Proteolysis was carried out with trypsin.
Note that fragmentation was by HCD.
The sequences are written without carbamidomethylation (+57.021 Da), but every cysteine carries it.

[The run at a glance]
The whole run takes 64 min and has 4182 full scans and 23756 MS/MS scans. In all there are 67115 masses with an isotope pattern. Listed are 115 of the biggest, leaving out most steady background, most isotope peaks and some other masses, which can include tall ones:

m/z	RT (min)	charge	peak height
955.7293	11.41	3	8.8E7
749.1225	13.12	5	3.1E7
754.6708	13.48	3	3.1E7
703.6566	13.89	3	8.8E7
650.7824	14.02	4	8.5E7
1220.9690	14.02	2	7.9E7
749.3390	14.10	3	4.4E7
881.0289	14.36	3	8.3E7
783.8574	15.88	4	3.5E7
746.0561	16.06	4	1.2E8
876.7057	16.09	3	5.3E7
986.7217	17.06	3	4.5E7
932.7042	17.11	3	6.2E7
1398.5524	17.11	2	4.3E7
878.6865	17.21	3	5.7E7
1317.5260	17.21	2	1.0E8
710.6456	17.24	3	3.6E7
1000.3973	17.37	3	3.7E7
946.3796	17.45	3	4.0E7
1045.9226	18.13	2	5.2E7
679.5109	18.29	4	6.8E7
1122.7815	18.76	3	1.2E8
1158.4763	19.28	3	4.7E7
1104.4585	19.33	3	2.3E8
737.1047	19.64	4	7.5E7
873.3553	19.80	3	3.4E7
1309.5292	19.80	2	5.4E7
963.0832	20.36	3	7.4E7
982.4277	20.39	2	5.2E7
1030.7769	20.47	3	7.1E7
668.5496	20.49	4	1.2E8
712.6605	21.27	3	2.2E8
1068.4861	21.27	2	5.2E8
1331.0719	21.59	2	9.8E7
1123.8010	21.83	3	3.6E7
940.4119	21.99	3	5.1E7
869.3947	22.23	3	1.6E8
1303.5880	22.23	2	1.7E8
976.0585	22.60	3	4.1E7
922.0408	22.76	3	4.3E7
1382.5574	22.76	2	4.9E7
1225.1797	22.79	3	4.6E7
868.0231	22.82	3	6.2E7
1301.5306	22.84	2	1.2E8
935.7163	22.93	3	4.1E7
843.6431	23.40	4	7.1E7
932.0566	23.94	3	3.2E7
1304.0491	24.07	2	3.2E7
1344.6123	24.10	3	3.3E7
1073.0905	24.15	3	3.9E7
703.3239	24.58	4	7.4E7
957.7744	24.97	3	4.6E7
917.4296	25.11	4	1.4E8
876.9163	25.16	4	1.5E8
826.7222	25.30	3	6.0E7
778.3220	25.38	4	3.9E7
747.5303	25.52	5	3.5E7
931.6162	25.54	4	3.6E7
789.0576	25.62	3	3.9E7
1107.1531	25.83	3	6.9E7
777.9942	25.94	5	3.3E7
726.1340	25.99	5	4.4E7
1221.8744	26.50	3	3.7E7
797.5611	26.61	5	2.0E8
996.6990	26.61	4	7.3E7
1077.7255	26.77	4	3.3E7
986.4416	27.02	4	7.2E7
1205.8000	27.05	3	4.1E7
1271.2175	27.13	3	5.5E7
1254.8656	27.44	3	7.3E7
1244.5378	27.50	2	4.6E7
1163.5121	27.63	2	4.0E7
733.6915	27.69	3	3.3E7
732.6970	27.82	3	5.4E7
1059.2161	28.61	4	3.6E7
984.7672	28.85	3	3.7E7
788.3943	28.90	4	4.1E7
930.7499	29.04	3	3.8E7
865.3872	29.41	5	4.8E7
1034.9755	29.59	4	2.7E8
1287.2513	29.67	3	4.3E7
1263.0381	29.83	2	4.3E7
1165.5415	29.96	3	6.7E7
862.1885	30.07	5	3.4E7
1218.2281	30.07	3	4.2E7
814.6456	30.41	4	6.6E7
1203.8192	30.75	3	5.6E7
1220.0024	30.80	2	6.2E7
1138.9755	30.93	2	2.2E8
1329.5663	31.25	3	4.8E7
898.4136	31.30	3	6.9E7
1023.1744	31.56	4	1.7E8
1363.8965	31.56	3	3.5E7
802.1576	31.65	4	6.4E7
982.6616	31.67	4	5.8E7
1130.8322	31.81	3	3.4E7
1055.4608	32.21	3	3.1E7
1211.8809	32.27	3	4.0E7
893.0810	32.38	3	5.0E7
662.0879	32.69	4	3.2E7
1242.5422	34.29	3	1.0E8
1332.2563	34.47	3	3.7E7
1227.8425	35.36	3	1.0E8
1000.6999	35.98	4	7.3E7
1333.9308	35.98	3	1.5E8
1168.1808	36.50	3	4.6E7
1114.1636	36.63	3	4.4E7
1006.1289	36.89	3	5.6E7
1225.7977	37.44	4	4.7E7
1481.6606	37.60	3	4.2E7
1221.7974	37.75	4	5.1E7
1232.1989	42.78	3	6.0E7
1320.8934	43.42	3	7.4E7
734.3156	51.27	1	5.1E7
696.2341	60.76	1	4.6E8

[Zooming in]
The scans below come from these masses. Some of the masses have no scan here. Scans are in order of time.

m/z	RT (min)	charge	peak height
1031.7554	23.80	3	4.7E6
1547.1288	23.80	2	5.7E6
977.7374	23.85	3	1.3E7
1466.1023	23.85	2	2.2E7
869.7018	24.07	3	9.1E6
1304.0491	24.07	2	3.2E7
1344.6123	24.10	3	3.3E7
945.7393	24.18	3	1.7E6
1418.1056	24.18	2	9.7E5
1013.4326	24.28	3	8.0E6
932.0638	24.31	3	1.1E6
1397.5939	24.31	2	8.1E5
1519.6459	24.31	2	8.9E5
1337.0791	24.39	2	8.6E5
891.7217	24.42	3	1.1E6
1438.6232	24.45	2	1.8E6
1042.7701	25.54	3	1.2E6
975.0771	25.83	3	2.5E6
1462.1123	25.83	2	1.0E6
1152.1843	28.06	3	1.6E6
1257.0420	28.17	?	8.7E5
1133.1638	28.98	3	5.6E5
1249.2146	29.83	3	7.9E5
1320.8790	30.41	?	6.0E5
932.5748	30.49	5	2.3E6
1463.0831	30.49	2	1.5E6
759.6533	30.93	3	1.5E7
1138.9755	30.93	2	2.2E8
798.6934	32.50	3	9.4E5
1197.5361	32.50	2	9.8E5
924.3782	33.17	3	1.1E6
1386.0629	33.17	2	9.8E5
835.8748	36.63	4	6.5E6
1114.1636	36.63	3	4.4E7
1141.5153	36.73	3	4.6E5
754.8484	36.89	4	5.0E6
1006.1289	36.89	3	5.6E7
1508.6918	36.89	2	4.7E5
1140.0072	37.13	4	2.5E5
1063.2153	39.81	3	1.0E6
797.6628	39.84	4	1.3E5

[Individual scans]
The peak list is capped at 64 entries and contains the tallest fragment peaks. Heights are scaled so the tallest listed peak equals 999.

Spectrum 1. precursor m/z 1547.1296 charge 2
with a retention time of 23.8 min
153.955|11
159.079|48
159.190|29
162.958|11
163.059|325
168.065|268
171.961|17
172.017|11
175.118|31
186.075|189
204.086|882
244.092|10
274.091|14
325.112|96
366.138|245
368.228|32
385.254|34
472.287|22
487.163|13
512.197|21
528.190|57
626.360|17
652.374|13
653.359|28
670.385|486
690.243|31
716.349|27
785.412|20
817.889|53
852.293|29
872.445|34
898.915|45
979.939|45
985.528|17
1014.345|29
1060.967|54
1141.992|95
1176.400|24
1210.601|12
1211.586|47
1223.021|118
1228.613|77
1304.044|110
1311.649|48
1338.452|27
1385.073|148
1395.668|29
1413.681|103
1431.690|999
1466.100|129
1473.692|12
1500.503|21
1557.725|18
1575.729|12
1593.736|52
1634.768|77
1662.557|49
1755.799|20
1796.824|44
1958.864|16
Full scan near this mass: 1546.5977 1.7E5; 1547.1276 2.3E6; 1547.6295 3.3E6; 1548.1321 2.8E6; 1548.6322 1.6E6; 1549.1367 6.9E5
Putative IDs: {"ENISDPTSPLR with an N-glycan of about 1865 Da, composition not settled": "90%"}
Marked peaks: 168.065 = HexNAc-2H2O oxonium, 175.118 = y1, 186.075 = HexNAc-H2O oxonium, 204.086 = HexNAc oxonium, 244.092 = b2, 366.138 = HexHexNAc oxonium, 368.228 = y3-NH3, 385.254 = y3, 472.287 = y4, 528.190 = Hex2HexNAc oxonium, 652.374 = y6-H2O, 653.359 = y6-NH3, 670.385 = y6, 716.349 = Y1++, 785.412 = y7, 817.889 = Y2++, 872.445 = y8, 898.915 = Y3++, 979.939 = Y4++, 985.528 = y9, 1060.967 = Y5++, 1228.613 = Y0, 1431.690 = Y1, 1634.768 = Y2, 1796.824 = Y3, 1958.864 = Y4

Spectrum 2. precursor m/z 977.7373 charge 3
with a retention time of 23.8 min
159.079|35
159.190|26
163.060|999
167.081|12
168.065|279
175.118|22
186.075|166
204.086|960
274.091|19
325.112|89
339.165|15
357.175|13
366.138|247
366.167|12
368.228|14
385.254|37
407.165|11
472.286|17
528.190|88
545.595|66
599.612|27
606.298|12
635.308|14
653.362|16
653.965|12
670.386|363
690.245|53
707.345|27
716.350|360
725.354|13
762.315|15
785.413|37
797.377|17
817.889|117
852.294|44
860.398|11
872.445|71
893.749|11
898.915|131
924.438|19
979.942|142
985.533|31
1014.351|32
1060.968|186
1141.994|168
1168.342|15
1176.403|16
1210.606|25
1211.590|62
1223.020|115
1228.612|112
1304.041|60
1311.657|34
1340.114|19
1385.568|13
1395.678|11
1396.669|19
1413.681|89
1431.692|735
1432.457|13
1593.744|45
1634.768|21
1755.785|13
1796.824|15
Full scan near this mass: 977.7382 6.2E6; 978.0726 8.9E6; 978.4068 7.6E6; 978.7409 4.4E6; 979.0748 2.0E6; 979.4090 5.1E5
Putative IDs: {"EN(HexNAc2Hex8)ISDPTSPLR": "90%"}
Marked peaks: 168.065 = HexNAc-2H2O oxonium, 175.118 = y1, 186.075 = HexNAc-H2O oxonium, 204.086 = HexNAc oxonium, 339.165 = b3-H2O, 357.175 = b3, 366.138 = HexHexNAc oxonium, 368.228 = y3-NH3, 385.254 = y3, 472.286 = y4, 528.190 = Hex2HexNAc oxonium, 545.595 = Y2+++, 599.612 = Y3+++, 653.362 = y6-NH3, 670.386 = y6, 716.350 = Y1++, 785.413 = y7, 817.889 = Y2++, 872.445 = y8, 898.915 = Y3++, 979.942 = Y4++, 985.533 = y9, 1060.968 = Y5++, 1228.612 = Y0, 1431.692 = Y1, 1634.768 = Y2, 1796.824 = Y3

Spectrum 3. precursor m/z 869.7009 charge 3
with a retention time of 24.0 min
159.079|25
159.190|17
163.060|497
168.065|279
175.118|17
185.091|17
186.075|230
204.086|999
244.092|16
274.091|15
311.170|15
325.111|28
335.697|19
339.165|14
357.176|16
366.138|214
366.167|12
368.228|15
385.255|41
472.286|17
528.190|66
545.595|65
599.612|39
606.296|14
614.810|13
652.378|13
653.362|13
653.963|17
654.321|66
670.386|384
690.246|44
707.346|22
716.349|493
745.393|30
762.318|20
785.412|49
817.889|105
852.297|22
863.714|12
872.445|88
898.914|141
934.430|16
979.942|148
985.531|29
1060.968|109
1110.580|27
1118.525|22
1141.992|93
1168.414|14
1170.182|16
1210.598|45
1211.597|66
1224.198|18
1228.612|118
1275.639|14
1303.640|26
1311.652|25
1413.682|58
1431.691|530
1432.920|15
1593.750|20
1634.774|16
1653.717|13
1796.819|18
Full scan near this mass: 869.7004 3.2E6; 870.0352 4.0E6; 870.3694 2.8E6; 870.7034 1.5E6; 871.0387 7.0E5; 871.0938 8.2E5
Putative IDs: {"EN(HexNAc2Hex6)ISDPTSPLR": "90%"}
Marked peaks: 168.065 = HexNAc-2H2O oxonium, 175.118 = y1, 185.091 = internal SP, 186.075 = HexNAc-H2O oxonium, 204.086 = HexNAc oxonium, 244.092 = b2, 335.697 = y6++, 339.165 = b3-H2O, 357.176 = b3, 366.138 = HexHexNAc oxonium, 368.228 = y3-NH3, 385.255 = y3, 472.286 = y4, 528.190 = Hex2HexNAc oxonium, 545.595 = Y2+++, 599.612 = Y3+++, 614.810 = Y0++, 652.378 = y6-H2O, 653.362 = y6-NH3, 670.386 = y6, 716.349 = Y1++, 785.412 = y7, 817.889 = Y2++, 872.445 = y8, 898.914 = Y3++, 979.942 = Y4++, 985.531 = y9, 1060.968 = Y5++, 1228.612 = Y0, 1431.691 = Y1, 1634.774 = Y2, 1796.819 = Y3

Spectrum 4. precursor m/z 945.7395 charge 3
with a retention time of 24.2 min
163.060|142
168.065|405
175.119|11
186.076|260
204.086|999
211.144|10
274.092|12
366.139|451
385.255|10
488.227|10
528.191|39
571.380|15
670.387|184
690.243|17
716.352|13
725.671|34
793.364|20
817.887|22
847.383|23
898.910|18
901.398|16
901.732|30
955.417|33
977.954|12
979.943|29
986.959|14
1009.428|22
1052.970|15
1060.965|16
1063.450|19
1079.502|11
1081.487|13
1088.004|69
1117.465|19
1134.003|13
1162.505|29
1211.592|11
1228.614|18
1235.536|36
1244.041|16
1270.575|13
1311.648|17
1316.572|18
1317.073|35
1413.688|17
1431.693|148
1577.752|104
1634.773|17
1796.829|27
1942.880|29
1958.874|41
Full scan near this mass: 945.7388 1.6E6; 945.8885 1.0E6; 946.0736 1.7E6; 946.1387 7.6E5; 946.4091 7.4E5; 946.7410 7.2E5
Putative IDs: {"EN(HexNAc4Hex4Fuc1)ISDPTSPLR": "90%"}
Marked peaks: 168.065 = HexNAc-2H2O oxonium, 175.119 = y1, 186.076 = HexNAc-H2O oxonium, 204.086 = HexNAc oxonium, 211.144 = internal PL, 366.139 = HexHexNAc oxonium, 385.255 = y3, 528.191 = Hex2HexNAc oxonium, 670.387 = y6, 716.352 = Y1++, 817.887 = Y2++, 898.910 = Y3++, 979.943 = Y4++, 1060.965 = Y5++, 1228.614 = Y0, 1431.693 = Y1, 1577.752 = Y1+Fuc, 1634.773 = Y2, 1796.829 = Y3, 1958.874 = Y4

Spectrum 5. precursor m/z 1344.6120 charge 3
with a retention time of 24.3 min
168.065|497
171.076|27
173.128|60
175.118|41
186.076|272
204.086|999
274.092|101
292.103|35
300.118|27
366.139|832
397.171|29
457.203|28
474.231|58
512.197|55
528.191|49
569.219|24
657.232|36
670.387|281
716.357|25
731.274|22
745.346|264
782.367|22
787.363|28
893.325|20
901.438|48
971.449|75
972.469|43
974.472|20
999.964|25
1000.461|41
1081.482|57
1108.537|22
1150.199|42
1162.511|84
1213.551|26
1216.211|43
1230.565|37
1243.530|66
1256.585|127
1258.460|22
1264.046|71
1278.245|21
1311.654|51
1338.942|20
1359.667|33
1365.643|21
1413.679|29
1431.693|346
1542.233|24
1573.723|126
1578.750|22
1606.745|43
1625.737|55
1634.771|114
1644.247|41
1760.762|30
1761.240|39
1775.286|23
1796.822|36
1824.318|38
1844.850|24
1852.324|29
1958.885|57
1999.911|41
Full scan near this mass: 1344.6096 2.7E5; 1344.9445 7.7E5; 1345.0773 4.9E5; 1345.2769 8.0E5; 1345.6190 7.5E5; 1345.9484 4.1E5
Putative IDs: no peptide assigned

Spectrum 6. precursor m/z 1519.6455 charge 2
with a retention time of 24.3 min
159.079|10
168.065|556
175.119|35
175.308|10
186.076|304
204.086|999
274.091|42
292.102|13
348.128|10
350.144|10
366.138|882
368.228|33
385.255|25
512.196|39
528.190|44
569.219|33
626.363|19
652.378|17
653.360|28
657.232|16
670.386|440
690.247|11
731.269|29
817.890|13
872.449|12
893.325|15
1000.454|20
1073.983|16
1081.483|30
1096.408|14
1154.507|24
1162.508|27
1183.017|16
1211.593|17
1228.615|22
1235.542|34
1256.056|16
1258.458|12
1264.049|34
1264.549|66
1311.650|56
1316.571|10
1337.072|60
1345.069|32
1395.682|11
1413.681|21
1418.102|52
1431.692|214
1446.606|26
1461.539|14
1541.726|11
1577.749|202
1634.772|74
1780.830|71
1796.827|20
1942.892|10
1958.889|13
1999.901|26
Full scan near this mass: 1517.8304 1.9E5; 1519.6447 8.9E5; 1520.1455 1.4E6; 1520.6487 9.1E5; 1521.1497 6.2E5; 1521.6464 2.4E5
Putative IDs: {"ENISDPTSPLR, glycosylated (about 1810 Da of glycan, composition uncertain)": "90%"}
Marked peaks: 168.065 = HexNAc-2H2O oxonium, 175.119 = y1, 186.076 = HexNAc-H2O oxonium, 204.086 = HexNAc oxonium, 366.138 = HexHexNAc oxonium, 368.228 = y3-NH3, 385.255 = y3, 512.196 = HexHexNAcFuc oxonium, 528.190 = Hex2HexNAc oxonium, 652.378 = y6-H2O, 653.360 = y6-NH3, 670.386 = y6, 817.890 = Y2++, 872.449 = y8, 1228.615 = Y0, 1431.692 = Y1, 1577.749 = Y1+Fuc, 1634.772 = Y2, 1780.830 = Y2+Fuc, 1796.827 = Y3, 1958.889 = Y4

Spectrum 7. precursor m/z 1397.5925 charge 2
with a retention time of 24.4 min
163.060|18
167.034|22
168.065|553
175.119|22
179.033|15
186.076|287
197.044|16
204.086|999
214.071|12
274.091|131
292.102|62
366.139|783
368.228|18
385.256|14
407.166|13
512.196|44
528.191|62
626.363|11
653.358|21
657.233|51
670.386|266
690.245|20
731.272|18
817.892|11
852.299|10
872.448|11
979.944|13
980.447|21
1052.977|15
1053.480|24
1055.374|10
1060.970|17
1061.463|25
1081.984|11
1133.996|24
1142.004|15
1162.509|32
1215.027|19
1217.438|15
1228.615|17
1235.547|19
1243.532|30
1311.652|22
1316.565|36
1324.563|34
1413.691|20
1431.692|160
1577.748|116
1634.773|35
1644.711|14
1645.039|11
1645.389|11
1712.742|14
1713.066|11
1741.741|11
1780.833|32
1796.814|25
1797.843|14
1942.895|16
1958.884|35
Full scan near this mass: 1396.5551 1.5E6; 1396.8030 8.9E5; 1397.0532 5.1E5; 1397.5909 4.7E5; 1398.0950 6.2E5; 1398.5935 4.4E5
Putative IDs: {"ENISDPTSPLR carrying about 1566 Da of N-glycan of unsettled composition": "90%"}
Marked peaks: 168.065 = HexNAc-2H2O oxonium, 175.119 = y1, 186.076 = HexNAc-H2O oxonium, 204.086 = HexNAc oxonium, 366.139 = HexHexNAc oxonium, 368.228 = y3-NH3, 385.256 = y3, 512.196 = HexHexNAcFuc oxonium, 528.191 = Hex2HexNAc oxonium, 653.358 = y6-NH3, 670.386 = y6, 817.892 = Y2++, 872.448 = y8, 979.944 = Y4++, 980.447 = Y4++ M+1, 1060.970 = Y5++, 1061.463 = Y5++ M+1, 1228.615 = Y0, 1431.692 = Y1, 1577.748 = Y1+Fuc, 1634.773 = Y2, 1780.833 = Y2+Fuc, 1796.814 = Y3, 1958.884 = Y4

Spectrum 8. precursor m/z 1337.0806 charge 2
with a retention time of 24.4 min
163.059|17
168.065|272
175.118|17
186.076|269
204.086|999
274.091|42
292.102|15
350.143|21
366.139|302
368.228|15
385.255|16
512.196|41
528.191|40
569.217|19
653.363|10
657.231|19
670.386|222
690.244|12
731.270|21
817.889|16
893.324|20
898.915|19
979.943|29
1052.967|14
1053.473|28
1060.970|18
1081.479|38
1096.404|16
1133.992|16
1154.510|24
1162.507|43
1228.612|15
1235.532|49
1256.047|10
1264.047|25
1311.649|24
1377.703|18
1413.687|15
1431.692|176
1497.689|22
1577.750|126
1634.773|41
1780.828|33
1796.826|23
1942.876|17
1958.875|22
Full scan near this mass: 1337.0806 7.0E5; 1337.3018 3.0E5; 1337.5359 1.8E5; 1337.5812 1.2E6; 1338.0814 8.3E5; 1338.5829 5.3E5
Putative IDs: {"ENISDPTSPLR carrying about 1445 Da of N-glycan of unsettled composition": "90%"}
Marked peaks: 168.065 = HexNAc-2H2O oxonium, 175.118 = y1, 186.076 = HexNAc-H2O oxonium, 204.086 = HexNAc oxonium, 366.139 = HexHexNAc oxonium, 368.228 = y3-NH3, 385.255 = y3, 512.196 = HexHexNAcFuc oxonium, 528.191 = Hex2HexNAc oxonium, 653.363 = y6-NH3, 670.386 = y6, 817.889 = Y2++, 898.915 = Y3++, 979.943 = Y4++, 1060.970 = Y5++, 1228.612 = Y0, 1431.692 = Y1, 1577.750 = Y1+Fuc, 1634.773 = Y2, 1780.828 = Y2+Fuc, 1796.826 = Y3, 1958.875 = Y4

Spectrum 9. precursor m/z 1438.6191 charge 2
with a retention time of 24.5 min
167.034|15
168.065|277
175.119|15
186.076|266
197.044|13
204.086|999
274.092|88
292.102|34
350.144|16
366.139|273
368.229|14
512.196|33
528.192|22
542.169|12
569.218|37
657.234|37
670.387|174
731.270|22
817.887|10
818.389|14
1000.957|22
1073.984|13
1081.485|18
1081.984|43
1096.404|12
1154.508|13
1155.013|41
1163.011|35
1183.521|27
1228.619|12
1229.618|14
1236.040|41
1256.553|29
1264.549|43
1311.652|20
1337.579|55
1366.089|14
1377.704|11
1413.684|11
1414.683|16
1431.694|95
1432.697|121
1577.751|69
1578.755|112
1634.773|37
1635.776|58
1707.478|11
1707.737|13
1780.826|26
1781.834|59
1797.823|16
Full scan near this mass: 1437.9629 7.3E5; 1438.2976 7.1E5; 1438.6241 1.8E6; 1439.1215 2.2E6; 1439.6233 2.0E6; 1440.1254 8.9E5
Putative IDs: {"ENISDPTSPLR carrying about 1648 Da of N-glycan of unsettled composition": "90%"}
Marked peaks: 168.065 = HexNAc-2H2O oxonium, 175.119 = y1, 186.076 = HexNAc-H2O oxonium, 204.086 = HexNAc oxonium, 366.139 = HexHexNAc oxonium, 368.229 = y3-NH3, 512.196 = HexHexNAcFuc oxonium, 528.192 = Hex2HexNAc oxonium, 670.387 = y6, 817.887 = Y2++, 818.389 = Y2++ M+1, 1228.619 = Y0, 1229.618 = Y0 M+1, 1431.694 = Y1, 1432.697 = Y1 M+1, 1577.751 = Y1+Fuc, 1578.755 = Y1+Fuc M+1, 1634.773 = Y2, 1635.776 = Y2 M+1, 1780.826 = Y2+Fuc

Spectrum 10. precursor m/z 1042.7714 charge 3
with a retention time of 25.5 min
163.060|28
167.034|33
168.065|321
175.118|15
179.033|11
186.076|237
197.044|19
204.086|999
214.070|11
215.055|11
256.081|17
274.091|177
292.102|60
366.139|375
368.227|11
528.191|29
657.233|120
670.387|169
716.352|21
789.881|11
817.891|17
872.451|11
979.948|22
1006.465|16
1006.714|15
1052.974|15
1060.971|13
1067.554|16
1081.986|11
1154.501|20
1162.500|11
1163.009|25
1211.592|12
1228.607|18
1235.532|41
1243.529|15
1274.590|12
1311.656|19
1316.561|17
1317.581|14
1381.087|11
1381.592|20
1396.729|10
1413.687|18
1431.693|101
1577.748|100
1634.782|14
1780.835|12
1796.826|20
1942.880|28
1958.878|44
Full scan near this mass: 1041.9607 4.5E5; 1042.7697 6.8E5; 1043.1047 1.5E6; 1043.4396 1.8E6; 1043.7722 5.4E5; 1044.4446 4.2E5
Putative IDs: {"EN(HexNAc4Hex4Fuc1NeuAc1)ISDPTSPLR": "90%"}
Marked peaks: 168.065 = HexNAc-2H2O oxonium, 175.118 = y1, 186.076 = HexNAc-H2O oxonium, 204.086 = HexNAc oxonium, 274.091 = NeuAc-H2O oxonium, 292.102 = NeuAc oxonium, 366.139 = HexHexNAc oxonium, 368.227 = y3-NH3, 528.191 = Hex2HexNAc oxonium, 657.233 = HexHexNAcNeuAc oxonium, 670.387 = y6, 716.352 = Y1++, 817.891 = Y2++, 872.451 = y8, 979.948 = Y4++, 1060.971 = Y5++, 1228.607 = Y0, 1431.693 = Y1, 1577.748 = Y1+Fuc, 1634.782 = Y2, 1780.835 = Y2+Fuc, 1796.826 = Y3, 1958.878 = Y4

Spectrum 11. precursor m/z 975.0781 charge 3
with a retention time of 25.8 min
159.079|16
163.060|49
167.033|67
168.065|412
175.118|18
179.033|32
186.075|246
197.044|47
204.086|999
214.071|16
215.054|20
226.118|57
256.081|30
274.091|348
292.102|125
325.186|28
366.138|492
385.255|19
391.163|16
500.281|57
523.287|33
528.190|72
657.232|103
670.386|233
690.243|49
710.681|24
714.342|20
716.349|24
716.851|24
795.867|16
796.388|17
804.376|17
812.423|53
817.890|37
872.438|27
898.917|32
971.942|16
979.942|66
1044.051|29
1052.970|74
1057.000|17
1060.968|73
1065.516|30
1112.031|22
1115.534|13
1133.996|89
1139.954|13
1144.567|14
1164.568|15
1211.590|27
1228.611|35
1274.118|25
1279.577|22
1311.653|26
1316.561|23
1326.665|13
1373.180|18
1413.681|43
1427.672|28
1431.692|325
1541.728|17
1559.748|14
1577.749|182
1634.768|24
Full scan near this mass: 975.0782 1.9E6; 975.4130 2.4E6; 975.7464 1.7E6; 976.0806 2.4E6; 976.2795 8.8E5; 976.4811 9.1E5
Putative IDs: {"EN(HexNAc3Hex4Fuc1NeuAc1)ISDPTSPLR": "90%"}
Marked peaks: 168.065 = HexNAc-2H2O oxonium, 175.118 = y1, 186.075 = HexNAc-H2O oxonium, 204.086 = HexNAc oxonium, 274.091 = NeuAc-H2O oxonium, 292.102 = NeuAc oxonium, 366.138 = HexHexNAc oxonium, 385.255 = y3, 528.190 = Hex2HexNAc oxonium, 657.232 = HexHexNAcNeuAc oxonium, 670.386 = y6, 716.349 = Y1++, 716.851 = Y1++ M+1, 817.890 = Y2++, 872.438 = y8, 898.917 = Y3++, 979.942 = Y4++, 1060.968 = Y5++, 1228.611 = Y0, 1431.692 = Y1, 1577.749 = Y1+Fuc, 1634.768 = Y2

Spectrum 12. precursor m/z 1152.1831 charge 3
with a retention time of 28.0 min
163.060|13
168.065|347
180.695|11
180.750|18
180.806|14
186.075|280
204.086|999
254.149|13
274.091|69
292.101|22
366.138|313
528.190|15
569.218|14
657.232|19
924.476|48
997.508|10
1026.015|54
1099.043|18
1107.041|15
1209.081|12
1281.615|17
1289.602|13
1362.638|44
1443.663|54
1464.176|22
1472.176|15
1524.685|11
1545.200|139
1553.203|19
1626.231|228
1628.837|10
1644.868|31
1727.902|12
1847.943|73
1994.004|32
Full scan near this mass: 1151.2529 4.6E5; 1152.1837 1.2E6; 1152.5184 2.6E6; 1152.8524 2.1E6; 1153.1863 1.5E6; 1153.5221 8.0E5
Putative IDs: no peptide assigned

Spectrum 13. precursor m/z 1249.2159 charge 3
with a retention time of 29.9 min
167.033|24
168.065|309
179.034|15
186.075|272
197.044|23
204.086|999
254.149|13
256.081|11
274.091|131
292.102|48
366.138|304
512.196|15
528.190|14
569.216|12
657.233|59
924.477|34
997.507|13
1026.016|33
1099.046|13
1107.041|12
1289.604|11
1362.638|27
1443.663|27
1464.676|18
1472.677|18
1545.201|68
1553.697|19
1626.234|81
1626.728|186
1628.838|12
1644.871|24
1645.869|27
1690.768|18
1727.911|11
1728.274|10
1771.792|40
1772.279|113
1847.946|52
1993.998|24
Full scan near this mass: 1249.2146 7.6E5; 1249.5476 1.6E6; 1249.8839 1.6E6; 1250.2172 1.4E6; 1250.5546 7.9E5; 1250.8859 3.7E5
Putative IDs: unidentified

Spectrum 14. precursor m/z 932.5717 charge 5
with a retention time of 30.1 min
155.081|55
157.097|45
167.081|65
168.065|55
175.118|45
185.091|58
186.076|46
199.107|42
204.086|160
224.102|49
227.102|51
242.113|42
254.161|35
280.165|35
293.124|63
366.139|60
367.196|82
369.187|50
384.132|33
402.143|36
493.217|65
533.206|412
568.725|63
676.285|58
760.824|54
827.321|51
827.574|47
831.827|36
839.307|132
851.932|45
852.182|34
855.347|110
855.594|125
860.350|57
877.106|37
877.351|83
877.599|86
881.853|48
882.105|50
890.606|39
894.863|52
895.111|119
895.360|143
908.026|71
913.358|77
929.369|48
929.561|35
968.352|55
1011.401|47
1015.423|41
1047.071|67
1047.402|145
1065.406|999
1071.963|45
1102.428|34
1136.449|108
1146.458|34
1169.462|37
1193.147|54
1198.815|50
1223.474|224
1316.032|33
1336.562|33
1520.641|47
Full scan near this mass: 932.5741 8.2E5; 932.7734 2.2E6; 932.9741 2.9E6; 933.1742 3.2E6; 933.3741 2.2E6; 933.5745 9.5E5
Putative IDs: {"RPDFCPFQCPAHSHYELCGDSCP(ox)GSCPSLSAPEGCESACR": "35%"}
Marked peaks: 157.097 = internal PS-CO, 167.081 = internal PS-H2O, 175.118 = y1, 185.091 = internal PS, 199.107 = internal PE-CO, 227.102 = internal PE, 254.161 = b2, 369.187 = b3, 402.143 = internal GSCP, 493.217 = y4, 533.206 = y9++, 568.725 = y10++, 676.285 = b5, 760.824 = y14++, 831.827 = y15-H2O++, 839.307 = y7, 908.026 = b22+++, 968.352 = y8, 1015.423 = b16++, 1047.071 = b26+++, 1047.402 = y9-H2O, 1065.406 = y9, 1071.963 = b17++, 1136.449 = y10, 1198.815 = b31+++, 1223.474 = y11, 1336.562 = y12, 1520.641 = y14

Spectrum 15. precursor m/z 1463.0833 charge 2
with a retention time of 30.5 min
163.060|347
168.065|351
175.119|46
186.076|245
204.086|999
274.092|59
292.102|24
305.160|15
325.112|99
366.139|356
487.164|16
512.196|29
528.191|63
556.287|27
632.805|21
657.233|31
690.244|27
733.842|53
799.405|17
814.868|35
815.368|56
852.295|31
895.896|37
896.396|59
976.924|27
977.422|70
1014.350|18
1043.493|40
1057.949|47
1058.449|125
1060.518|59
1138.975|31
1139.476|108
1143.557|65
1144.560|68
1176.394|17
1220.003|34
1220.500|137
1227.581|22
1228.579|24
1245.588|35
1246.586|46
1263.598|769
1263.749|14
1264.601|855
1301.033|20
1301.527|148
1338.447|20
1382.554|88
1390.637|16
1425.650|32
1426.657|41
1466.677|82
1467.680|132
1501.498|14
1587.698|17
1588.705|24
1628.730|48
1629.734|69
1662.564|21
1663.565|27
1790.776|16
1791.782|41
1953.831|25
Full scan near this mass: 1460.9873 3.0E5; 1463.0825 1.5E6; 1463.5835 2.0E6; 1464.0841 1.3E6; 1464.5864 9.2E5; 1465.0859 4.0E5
Putative IDs: {"FNGSVSFFR, glycosylated (about 1865 Da of glycan, composition uncertain)": "90%"}
Marked peaks: 168.065 = HexNAc-2H2O oxonium, 175.119 = y1, 186.076 = HexNAc-H2O oxonium, 204.086 = HexNAc oxonium, 305.160 = y2-NH3, 366.139 = HexHexNAc oxonium, 528.191 = Hex2HexNAc oxonium, 556.287 = y4, 733.842 = Y2++, 799.405 = y7, 814.868 = Y3++, 815.368 = Y3++ M+1, 895.896 = Y4++, 896.396 = Y4++ M+1, 976.924 = Y5++, 1060.518 = Y0, 1263.598 = Y1, 1264.601 = Y1 M+1, 1466.677 = Y2, 1467.680 = Y2 M+1, 1628.730 = Y3, 1629.734 = Y3 M+1, 1790.776 = Y4

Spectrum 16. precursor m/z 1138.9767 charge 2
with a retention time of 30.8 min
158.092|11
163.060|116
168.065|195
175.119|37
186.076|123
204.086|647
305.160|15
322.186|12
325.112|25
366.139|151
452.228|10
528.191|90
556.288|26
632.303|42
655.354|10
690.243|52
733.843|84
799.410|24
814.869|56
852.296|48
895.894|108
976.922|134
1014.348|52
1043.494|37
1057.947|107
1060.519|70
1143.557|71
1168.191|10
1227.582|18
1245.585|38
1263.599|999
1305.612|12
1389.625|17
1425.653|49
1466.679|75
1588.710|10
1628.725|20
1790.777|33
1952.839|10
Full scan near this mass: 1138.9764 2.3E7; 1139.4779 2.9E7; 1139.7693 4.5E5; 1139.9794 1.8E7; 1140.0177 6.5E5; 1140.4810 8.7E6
Putative IDs: {"FN(HexNAc2Hex5)GSVSFFR": "90%"}
Marked peaks: 158.092 = y1-NH3, 168.065 = HexNAc-2H2O oxonium, 175.119 = y1, 186.076 = HexNAc-H2O oxonium, 204.086 = HexNAc oxonium, 305.160 = y2-NH3, 322.186 = y2, 366.139 = HexHexNAc oxonium, 452.228 = y3-NH3, 528.191 = Hex2HexNAc oxonium, 556.288 = y4, 632.303 = Y1++, 655.354 = y5, 733.843 = Y2++, 799.410 = y7, 814.869 = Y3++, 895.894 = Y4++, 976.922 = Y5++, 1060.519 = Y0, 1263.599 = Y1, 1466.679 = Y2, 1628.725 = Y3, 1790.777 = Y4, 1952.839 = Y5

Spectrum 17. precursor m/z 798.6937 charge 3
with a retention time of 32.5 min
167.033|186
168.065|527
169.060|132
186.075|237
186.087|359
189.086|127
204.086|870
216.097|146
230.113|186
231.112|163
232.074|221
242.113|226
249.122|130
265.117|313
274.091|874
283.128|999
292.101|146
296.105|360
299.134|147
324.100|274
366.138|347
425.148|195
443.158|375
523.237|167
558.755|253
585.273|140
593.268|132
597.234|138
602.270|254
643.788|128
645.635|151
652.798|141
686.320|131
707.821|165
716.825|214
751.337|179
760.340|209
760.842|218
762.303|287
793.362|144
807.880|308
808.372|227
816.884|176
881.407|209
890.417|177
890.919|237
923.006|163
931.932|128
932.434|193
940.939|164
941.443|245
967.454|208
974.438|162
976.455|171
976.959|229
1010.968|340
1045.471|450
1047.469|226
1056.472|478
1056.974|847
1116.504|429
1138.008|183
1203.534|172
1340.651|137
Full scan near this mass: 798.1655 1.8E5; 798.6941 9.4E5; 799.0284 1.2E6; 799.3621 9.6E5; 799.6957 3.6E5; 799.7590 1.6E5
Putative IDs: {"GQYVHTGSSGAASTQSLFTACYT": "99%"}
Marked peaks: 169.060 = b2-NH3, 186.087 = b2, 189.086 = internal ST, 216.097 = internal QS, 230.113 = internal TQ, 231.112 = internal FT-H2O, 232.074 = internal AC, 249.122 = internal FT, 265.117 = y2-H2O, 283.128 = y2, 296.105 = internal CY-CO, 324.100 = internal CY, 425.148 = y3-H2O, 443.158 = y3, 523.237 = b11++, 558.755 = b12++, 585.273 = b5, 593.268 = b13-H2O++, 597.234 = y5-H2O, 602.270 = b13++, 643.788 = b14-H2O++, 652.798 = b14++, 686.320 = b6, 707.821 = b15-H2O++, 716.825 = b15++, 751.337 = b16-H2O++, 760.340 = b16++, 760.842 = b16++ M+1, 762.303 = y6, 807.880 = b17-H2O++, 808.372 = b17-NH3++, 816.884 = b17++, 881.407 = b18-H2O++, 890.417 = b18++, 890.919 = b18++ M+1, 931.932 = b19-H2O++, 932.434 = b19-NH3++, 940.939 = b19++, 941.443 = b19++ M+1, 967.454 = b20-H2O++, 974.438 = b10, 976.455 = b20++, 976.959 = b20++ M+1, 1045.471 = b11, 1047.469 = b21-H2O++, 1056.472 = b21++, 1056.974 = b21++ M+1, 1116.504 = b12, 1138.008 = b22++, 1203.534 = b13

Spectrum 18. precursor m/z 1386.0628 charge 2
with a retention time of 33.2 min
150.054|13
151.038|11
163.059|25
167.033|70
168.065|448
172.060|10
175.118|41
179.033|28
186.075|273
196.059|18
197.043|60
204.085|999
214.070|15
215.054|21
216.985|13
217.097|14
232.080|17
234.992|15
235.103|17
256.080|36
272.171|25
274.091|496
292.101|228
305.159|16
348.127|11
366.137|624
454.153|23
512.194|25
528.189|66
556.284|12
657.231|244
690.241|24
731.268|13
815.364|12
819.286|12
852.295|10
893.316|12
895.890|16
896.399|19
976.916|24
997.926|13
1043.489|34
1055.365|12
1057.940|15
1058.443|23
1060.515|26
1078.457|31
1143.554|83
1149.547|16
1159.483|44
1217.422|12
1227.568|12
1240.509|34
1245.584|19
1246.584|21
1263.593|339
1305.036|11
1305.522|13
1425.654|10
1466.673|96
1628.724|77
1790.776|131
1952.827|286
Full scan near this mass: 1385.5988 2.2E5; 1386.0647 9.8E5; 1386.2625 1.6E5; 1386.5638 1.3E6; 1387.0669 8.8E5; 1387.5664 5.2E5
Putative IDs: {"FNGSVSFFR carrying about 1711 Da of N-glycan of unsettled composition": "90%"}
Marked peaks: 168.065 = HexNAc-2H2O oxonium, 175.118 = y1, 186.075 = HexNAc-H2O oxonium, 204.085 = HexNAc oxonium, 274.091 = NeuAc-H2O oxonium, 292.101 = NeuAc oxonium, 305.159 = y2-NH3, 366.137 = HexHexNAc oxonium, 528.189 = Hex2HexNAc oxonium, 556.284 = y4, 657.231 = HexHexNAcNeuAc oxonium, 895.890 = Y4++, 896.399 = Y4++ M+1, 976.916 = Y5++, 1060.515 = Y0, 1263.593 = Y1, 1466.673 = Y2, 1628.724 = Y3, 1790.776 = Y4, 1952.827 = Y5

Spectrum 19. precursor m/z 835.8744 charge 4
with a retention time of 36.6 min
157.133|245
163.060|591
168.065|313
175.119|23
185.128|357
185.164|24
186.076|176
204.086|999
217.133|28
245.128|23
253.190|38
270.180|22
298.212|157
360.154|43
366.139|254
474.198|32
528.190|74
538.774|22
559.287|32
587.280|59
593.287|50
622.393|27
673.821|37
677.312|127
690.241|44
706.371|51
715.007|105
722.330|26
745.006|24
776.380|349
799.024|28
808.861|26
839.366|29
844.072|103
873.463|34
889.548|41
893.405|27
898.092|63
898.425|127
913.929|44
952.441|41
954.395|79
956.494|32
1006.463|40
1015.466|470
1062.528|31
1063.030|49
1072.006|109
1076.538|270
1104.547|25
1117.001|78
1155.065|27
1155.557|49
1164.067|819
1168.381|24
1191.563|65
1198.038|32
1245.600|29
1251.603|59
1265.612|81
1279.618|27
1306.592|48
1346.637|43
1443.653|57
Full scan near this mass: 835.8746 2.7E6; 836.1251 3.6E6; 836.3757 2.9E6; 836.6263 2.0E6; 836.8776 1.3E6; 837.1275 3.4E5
Putative IDs: {"ALLPFDNLHDDPCLLTN(HexNAc2Hex5)R": "90%"}
Marked peaks: 157.133 = a2, 168.065 = HexNAc-2H2O oxonium, 175.119 = y1, 185.128 = b2, 186.076 = HexNAc-H2O oxonium, 204.086 = HexNAc oxonium, 217.133 = internal PF-CO, 245.128 = internal PF, 298.212 = b3, 360.154 = internal PFD, 366.139 = HexHexNAc oxonium, 474.198 = internal PFDN, 528.190 = Hex2HexNAc oxonium, 587.280 = internal PFDNL, 673.821 = Y3++++, 776.380 = Y1+++, 844.072 = Y2+++, 873.463 = y7, 898.092 = Y3+++, 898.425 = Y3+++ M+1, 913.929 = y15++, 1062.528 = Y0++, 1063.030 = Y0++ M+1, 1164.067 = Y1++, 1251.603 = b11, 1265.612 = Y2++, 1346.637 = Y3++

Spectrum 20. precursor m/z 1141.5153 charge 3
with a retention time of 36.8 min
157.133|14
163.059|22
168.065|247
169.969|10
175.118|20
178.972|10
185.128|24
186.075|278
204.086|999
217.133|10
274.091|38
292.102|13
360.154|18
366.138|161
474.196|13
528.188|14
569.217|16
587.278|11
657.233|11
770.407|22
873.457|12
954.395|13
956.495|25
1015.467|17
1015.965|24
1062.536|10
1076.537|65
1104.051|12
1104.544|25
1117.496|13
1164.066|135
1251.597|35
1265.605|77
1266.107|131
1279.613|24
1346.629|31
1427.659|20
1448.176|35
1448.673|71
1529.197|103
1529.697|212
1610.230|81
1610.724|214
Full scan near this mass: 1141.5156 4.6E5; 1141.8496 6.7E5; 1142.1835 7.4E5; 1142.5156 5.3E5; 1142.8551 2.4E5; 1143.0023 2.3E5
Putative IDs: unassigned

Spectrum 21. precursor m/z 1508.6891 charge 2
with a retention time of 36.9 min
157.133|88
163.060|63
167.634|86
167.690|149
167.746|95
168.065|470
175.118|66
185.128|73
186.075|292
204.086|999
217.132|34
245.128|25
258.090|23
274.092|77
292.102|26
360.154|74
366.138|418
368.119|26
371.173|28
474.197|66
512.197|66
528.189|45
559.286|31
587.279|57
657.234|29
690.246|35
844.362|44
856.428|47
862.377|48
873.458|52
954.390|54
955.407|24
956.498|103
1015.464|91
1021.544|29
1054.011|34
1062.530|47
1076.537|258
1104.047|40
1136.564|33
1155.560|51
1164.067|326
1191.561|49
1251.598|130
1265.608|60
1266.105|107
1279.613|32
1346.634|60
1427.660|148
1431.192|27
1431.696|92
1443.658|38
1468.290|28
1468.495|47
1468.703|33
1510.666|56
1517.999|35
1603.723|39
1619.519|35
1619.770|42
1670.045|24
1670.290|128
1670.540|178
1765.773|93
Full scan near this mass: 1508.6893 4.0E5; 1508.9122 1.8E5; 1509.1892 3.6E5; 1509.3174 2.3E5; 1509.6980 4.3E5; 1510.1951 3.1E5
Putative IDs: {"ALLPFDNLHDDPCLLTNR with an N-glycan of about 892 Da, composition not settled": "90%"}
Marked peaks: 157.133 = a2, 168.065 = HexNAc-2H2O oxonium, 175.118 = y1, 185.128 = b2, 186.075 = HexNAc-H2O oxonium, 204.086 = HexNAc oxonium, 217.132 = internal PF-CO, 245.128 = internal PF, 258.090 = internal PC, 360.154 = internal PFD, 366.138 = HexHexNAc oxonium, 368.119 = internal HDD, 371.173 = internal PCL, 474.197 = internal PFDN, 528.189 = Hex2HexNAc oxonium, 587.279 = internal PFDNL, 856.428 = y7-NH3, 873.458 = y7, 1021.544 = b9, 1062.530 = Y0++, 1136.564 = b10, 1164.067 = Y1++, 1251.598 = b11, 1265.608 = Y2++, 1266.105 = Y2++ M+1, 1346.634 = Y3++, 1427.660 = Y4++

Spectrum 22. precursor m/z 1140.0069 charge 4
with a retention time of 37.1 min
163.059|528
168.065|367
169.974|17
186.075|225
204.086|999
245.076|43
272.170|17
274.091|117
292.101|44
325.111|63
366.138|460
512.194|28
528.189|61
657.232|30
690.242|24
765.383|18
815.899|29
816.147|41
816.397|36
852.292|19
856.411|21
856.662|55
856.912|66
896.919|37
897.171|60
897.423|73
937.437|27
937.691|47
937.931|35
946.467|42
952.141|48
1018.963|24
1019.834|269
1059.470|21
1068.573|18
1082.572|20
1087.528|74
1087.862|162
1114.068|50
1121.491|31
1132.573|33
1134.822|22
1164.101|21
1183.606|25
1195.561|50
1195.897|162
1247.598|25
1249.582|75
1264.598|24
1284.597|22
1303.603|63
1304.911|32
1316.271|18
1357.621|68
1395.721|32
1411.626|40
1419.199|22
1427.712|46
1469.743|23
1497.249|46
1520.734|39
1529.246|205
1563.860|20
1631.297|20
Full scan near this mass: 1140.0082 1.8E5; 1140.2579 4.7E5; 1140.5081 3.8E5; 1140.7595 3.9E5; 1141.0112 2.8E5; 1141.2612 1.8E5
Putative IDs: {"DEIGNVSTSHLLILDDSVEM(ox)EIRPR carrying about 1703 Da of N-glycan of unsettled composition": "90%"}
Marked peaks: 168.065 = HexNAc-2H2O oxonium, 186.075 = HexNAc-H2O oxonium, 204.086 = HexNAc oxonium, 245.076 = b2, 272.170 = y2, 366.138 = HexHexNAc oxonium, 512.194 = b5-NH3, 528.189 = Hex2HexNAc oxonium, 815.899 = Y2++++, 816.147 = Y2++++ M+1, 816.397 = Y2++++ M+2, 856.411 = Y3++++, 856.662 = Y3++++ M+1, 856.912 = Y3++++ M+2, 937.437 = Y5++++, 937.691 = Y5++++ M+1, 946.467 = y7, 952.141 = Y0+++, 1019.834 = Y1+++, 1068.573 = y9-CH4SO, 1087.528 = Y2+++, 1087.862 = Y2+++ M+1, 1114.068 = y19++, 1132.573 = y9, 1183.606 = y10-CH4SO, 1195.561 = Y4+++, 1195.897 = Y4+++ M+1, 1247.598 = y10, 1427.712 = Y0++, 1529.246 = Y1++

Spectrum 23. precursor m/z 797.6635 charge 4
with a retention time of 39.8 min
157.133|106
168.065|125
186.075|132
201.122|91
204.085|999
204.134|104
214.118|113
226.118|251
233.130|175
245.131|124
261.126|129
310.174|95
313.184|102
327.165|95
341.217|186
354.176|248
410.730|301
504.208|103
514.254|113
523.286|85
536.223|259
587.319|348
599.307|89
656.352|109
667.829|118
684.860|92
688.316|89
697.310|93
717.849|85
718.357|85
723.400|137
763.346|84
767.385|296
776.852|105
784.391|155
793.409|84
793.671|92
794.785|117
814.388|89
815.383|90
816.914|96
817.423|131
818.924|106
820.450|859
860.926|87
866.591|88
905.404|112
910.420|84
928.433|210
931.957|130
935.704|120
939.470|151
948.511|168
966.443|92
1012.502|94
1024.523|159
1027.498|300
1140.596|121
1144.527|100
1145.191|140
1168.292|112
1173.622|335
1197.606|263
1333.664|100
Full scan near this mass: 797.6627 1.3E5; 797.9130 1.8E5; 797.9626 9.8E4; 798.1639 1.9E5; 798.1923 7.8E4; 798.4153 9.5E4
Putative IDs: {"LAQEGSEVNVIGIGTSVVTCPQQPSLGGVYK": "99%"}
Marked peaks: 157.133 = a2, 201.122 = internal VT, 214.118 = internal VN, 226.118 = internal PQ, 310.174 = y2, 313.184 = b3, 341.217 = internal IGIG, 354.176 = internal PQQ, 410.730 = y8++, 523.286 = y5, 587.319 = y11++, 697.310 = b7-H2O, 717.849 = y13++, 718.357 = y13++ M+1, 723.400 = y7, 767.385 = y14++, 793.409 = prec-NH3++++, 814.388 = b8, 815.383 = b8 M+1, 816.914 = y15++, 817.423 = y15++ M+1, 820.450 = y8, 910.420 = b9-H2O, 928.433 = b9, 939.470 = y18++, 948.511 = y9, 1024.523 = y20++, 1027.498 = b10, 1140.596 = b11, 1173.622 = y11, 1197.606 = b12, 1333.664 = y12

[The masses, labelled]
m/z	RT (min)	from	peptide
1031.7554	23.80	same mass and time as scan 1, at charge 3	ENISDPTSPLR plus an N-glycan near 1865 Da; its composition is open
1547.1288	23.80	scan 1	ENISDPTSPLR, glycosylated (about 1865 Da of glycan, composition uncertain)
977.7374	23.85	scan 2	EN(HexNAc2Hex8)ISDPTSPLR
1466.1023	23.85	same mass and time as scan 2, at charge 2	EN(HexNAc2Hex8)ISDPTSPLR
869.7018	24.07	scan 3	EN(HexNAc2Hex6)ISDPTSPLR
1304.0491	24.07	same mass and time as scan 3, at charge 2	EN(HexNAc2Hex6)ISDPTSPLR
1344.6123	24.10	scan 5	unlabelled
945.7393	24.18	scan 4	EN(HexNAc4Hex4Fuc1)ISDPTSPLR
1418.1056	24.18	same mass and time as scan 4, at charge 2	EN(HexNAc4Hex4Fuc1)ISDPTSPLR
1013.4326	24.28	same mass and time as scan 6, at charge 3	ENISDPTSPLR, glycosylated (about 1810 Da of glycan, composition uncertain)
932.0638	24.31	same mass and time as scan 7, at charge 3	ENISDPTSPLR with an N-glycan of about 1566 Da, composition not settled
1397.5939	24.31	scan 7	ENISDPTSPLR, glycosylated (about 1566 Da of glycan, composition uncertain)
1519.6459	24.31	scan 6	ENISDPTSPLR carrying about 1810 Da of N-glycan of unsettled composition
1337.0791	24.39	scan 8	ENISDPTSPLR plus an N-glycan near 1445 Da; its composition is open
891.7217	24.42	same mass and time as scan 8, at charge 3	ENISDPTSPLR with an N-glycan of about 1445 Da, composition not settled
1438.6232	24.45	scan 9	ENISDPTSPLR with an N-glycan of about 1648 Da, composition not settled
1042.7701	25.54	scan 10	EN(HexNAc4Hex4Fuc1NeuAc1)ISDPTSPLR
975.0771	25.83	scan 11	EN(HexNAc3Hex4Fuc1NeuAc1)ISDPTSPLR
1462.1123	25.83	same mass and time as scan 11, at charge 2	EN(HexNAc3Hex4Fuc1NeuAc1)ISDPTSPLR
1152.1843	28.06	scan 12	unlabelled
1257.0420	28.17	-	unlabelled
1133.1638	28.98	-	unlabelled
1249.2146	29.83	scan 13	unlabelled
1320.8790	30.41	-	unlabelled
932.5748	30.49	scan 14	RPDFCPFQCPAHSHYELCGDSCP(ox)GSCPSLSAPEGCESACR (only a guess)
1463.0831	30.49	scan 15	FNGSVSFFR with an N-glycan of about 1865 Da, composition not settled
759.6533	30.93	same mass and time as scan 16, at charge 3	FN(HexNAc2Hex5)GSVSFFR
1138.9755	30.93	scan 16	FN(HexNAc2Hex5)GSVSFFR
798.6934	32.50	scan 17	GQYVHTGSSGAASTQSLFTACYT
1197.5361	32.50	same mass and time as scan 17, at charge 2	GQYVHTGSSGAASTQSLFTACYT
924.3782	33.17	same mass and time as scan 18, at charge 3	FNGSVSFFR with an N-glycan of about 1711 Da, composition not settled
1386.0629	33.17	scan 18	FNGSVSFFR plus an N-glycan near 1711 Da; its composition is open
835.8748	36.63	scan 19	ALLPFDNLHDDPCLLTN(HexNAc2Hex5)R
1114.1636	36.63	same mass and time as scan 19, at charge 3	ALLPFDNLHDDPCLLTN(HexNAc2Hex5)R
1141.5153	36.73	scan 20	unlabelled
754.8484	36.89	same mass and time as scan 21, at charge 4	ALLPFDNLHDDPCLLTNR, glycosylated (about 892 Da of glycan, composition uncertain)
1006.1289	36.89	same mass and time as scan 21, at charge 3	ALLPFDNLHDDPCLLTNR plus an N-glycan near 892 Da; its composition is open
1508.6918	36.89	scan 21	ALLPFDNLHDDPCLLTNR, glycosylated (about 892 Da of glycan, composition uncertain)
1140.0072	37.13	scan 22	DEIGNVSTSHLLILDDSVEM(ox)EIRPR carrying about 1703 Da of N-glycan of unsettled composition
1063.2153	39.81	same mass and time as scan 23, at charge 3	LAQEGSEVNVIGIGTSVVTCPQQPSLGGVYK
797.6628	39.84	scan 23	LAQEGSEVNVIGIGTSVVTCPQQPSLGGVYK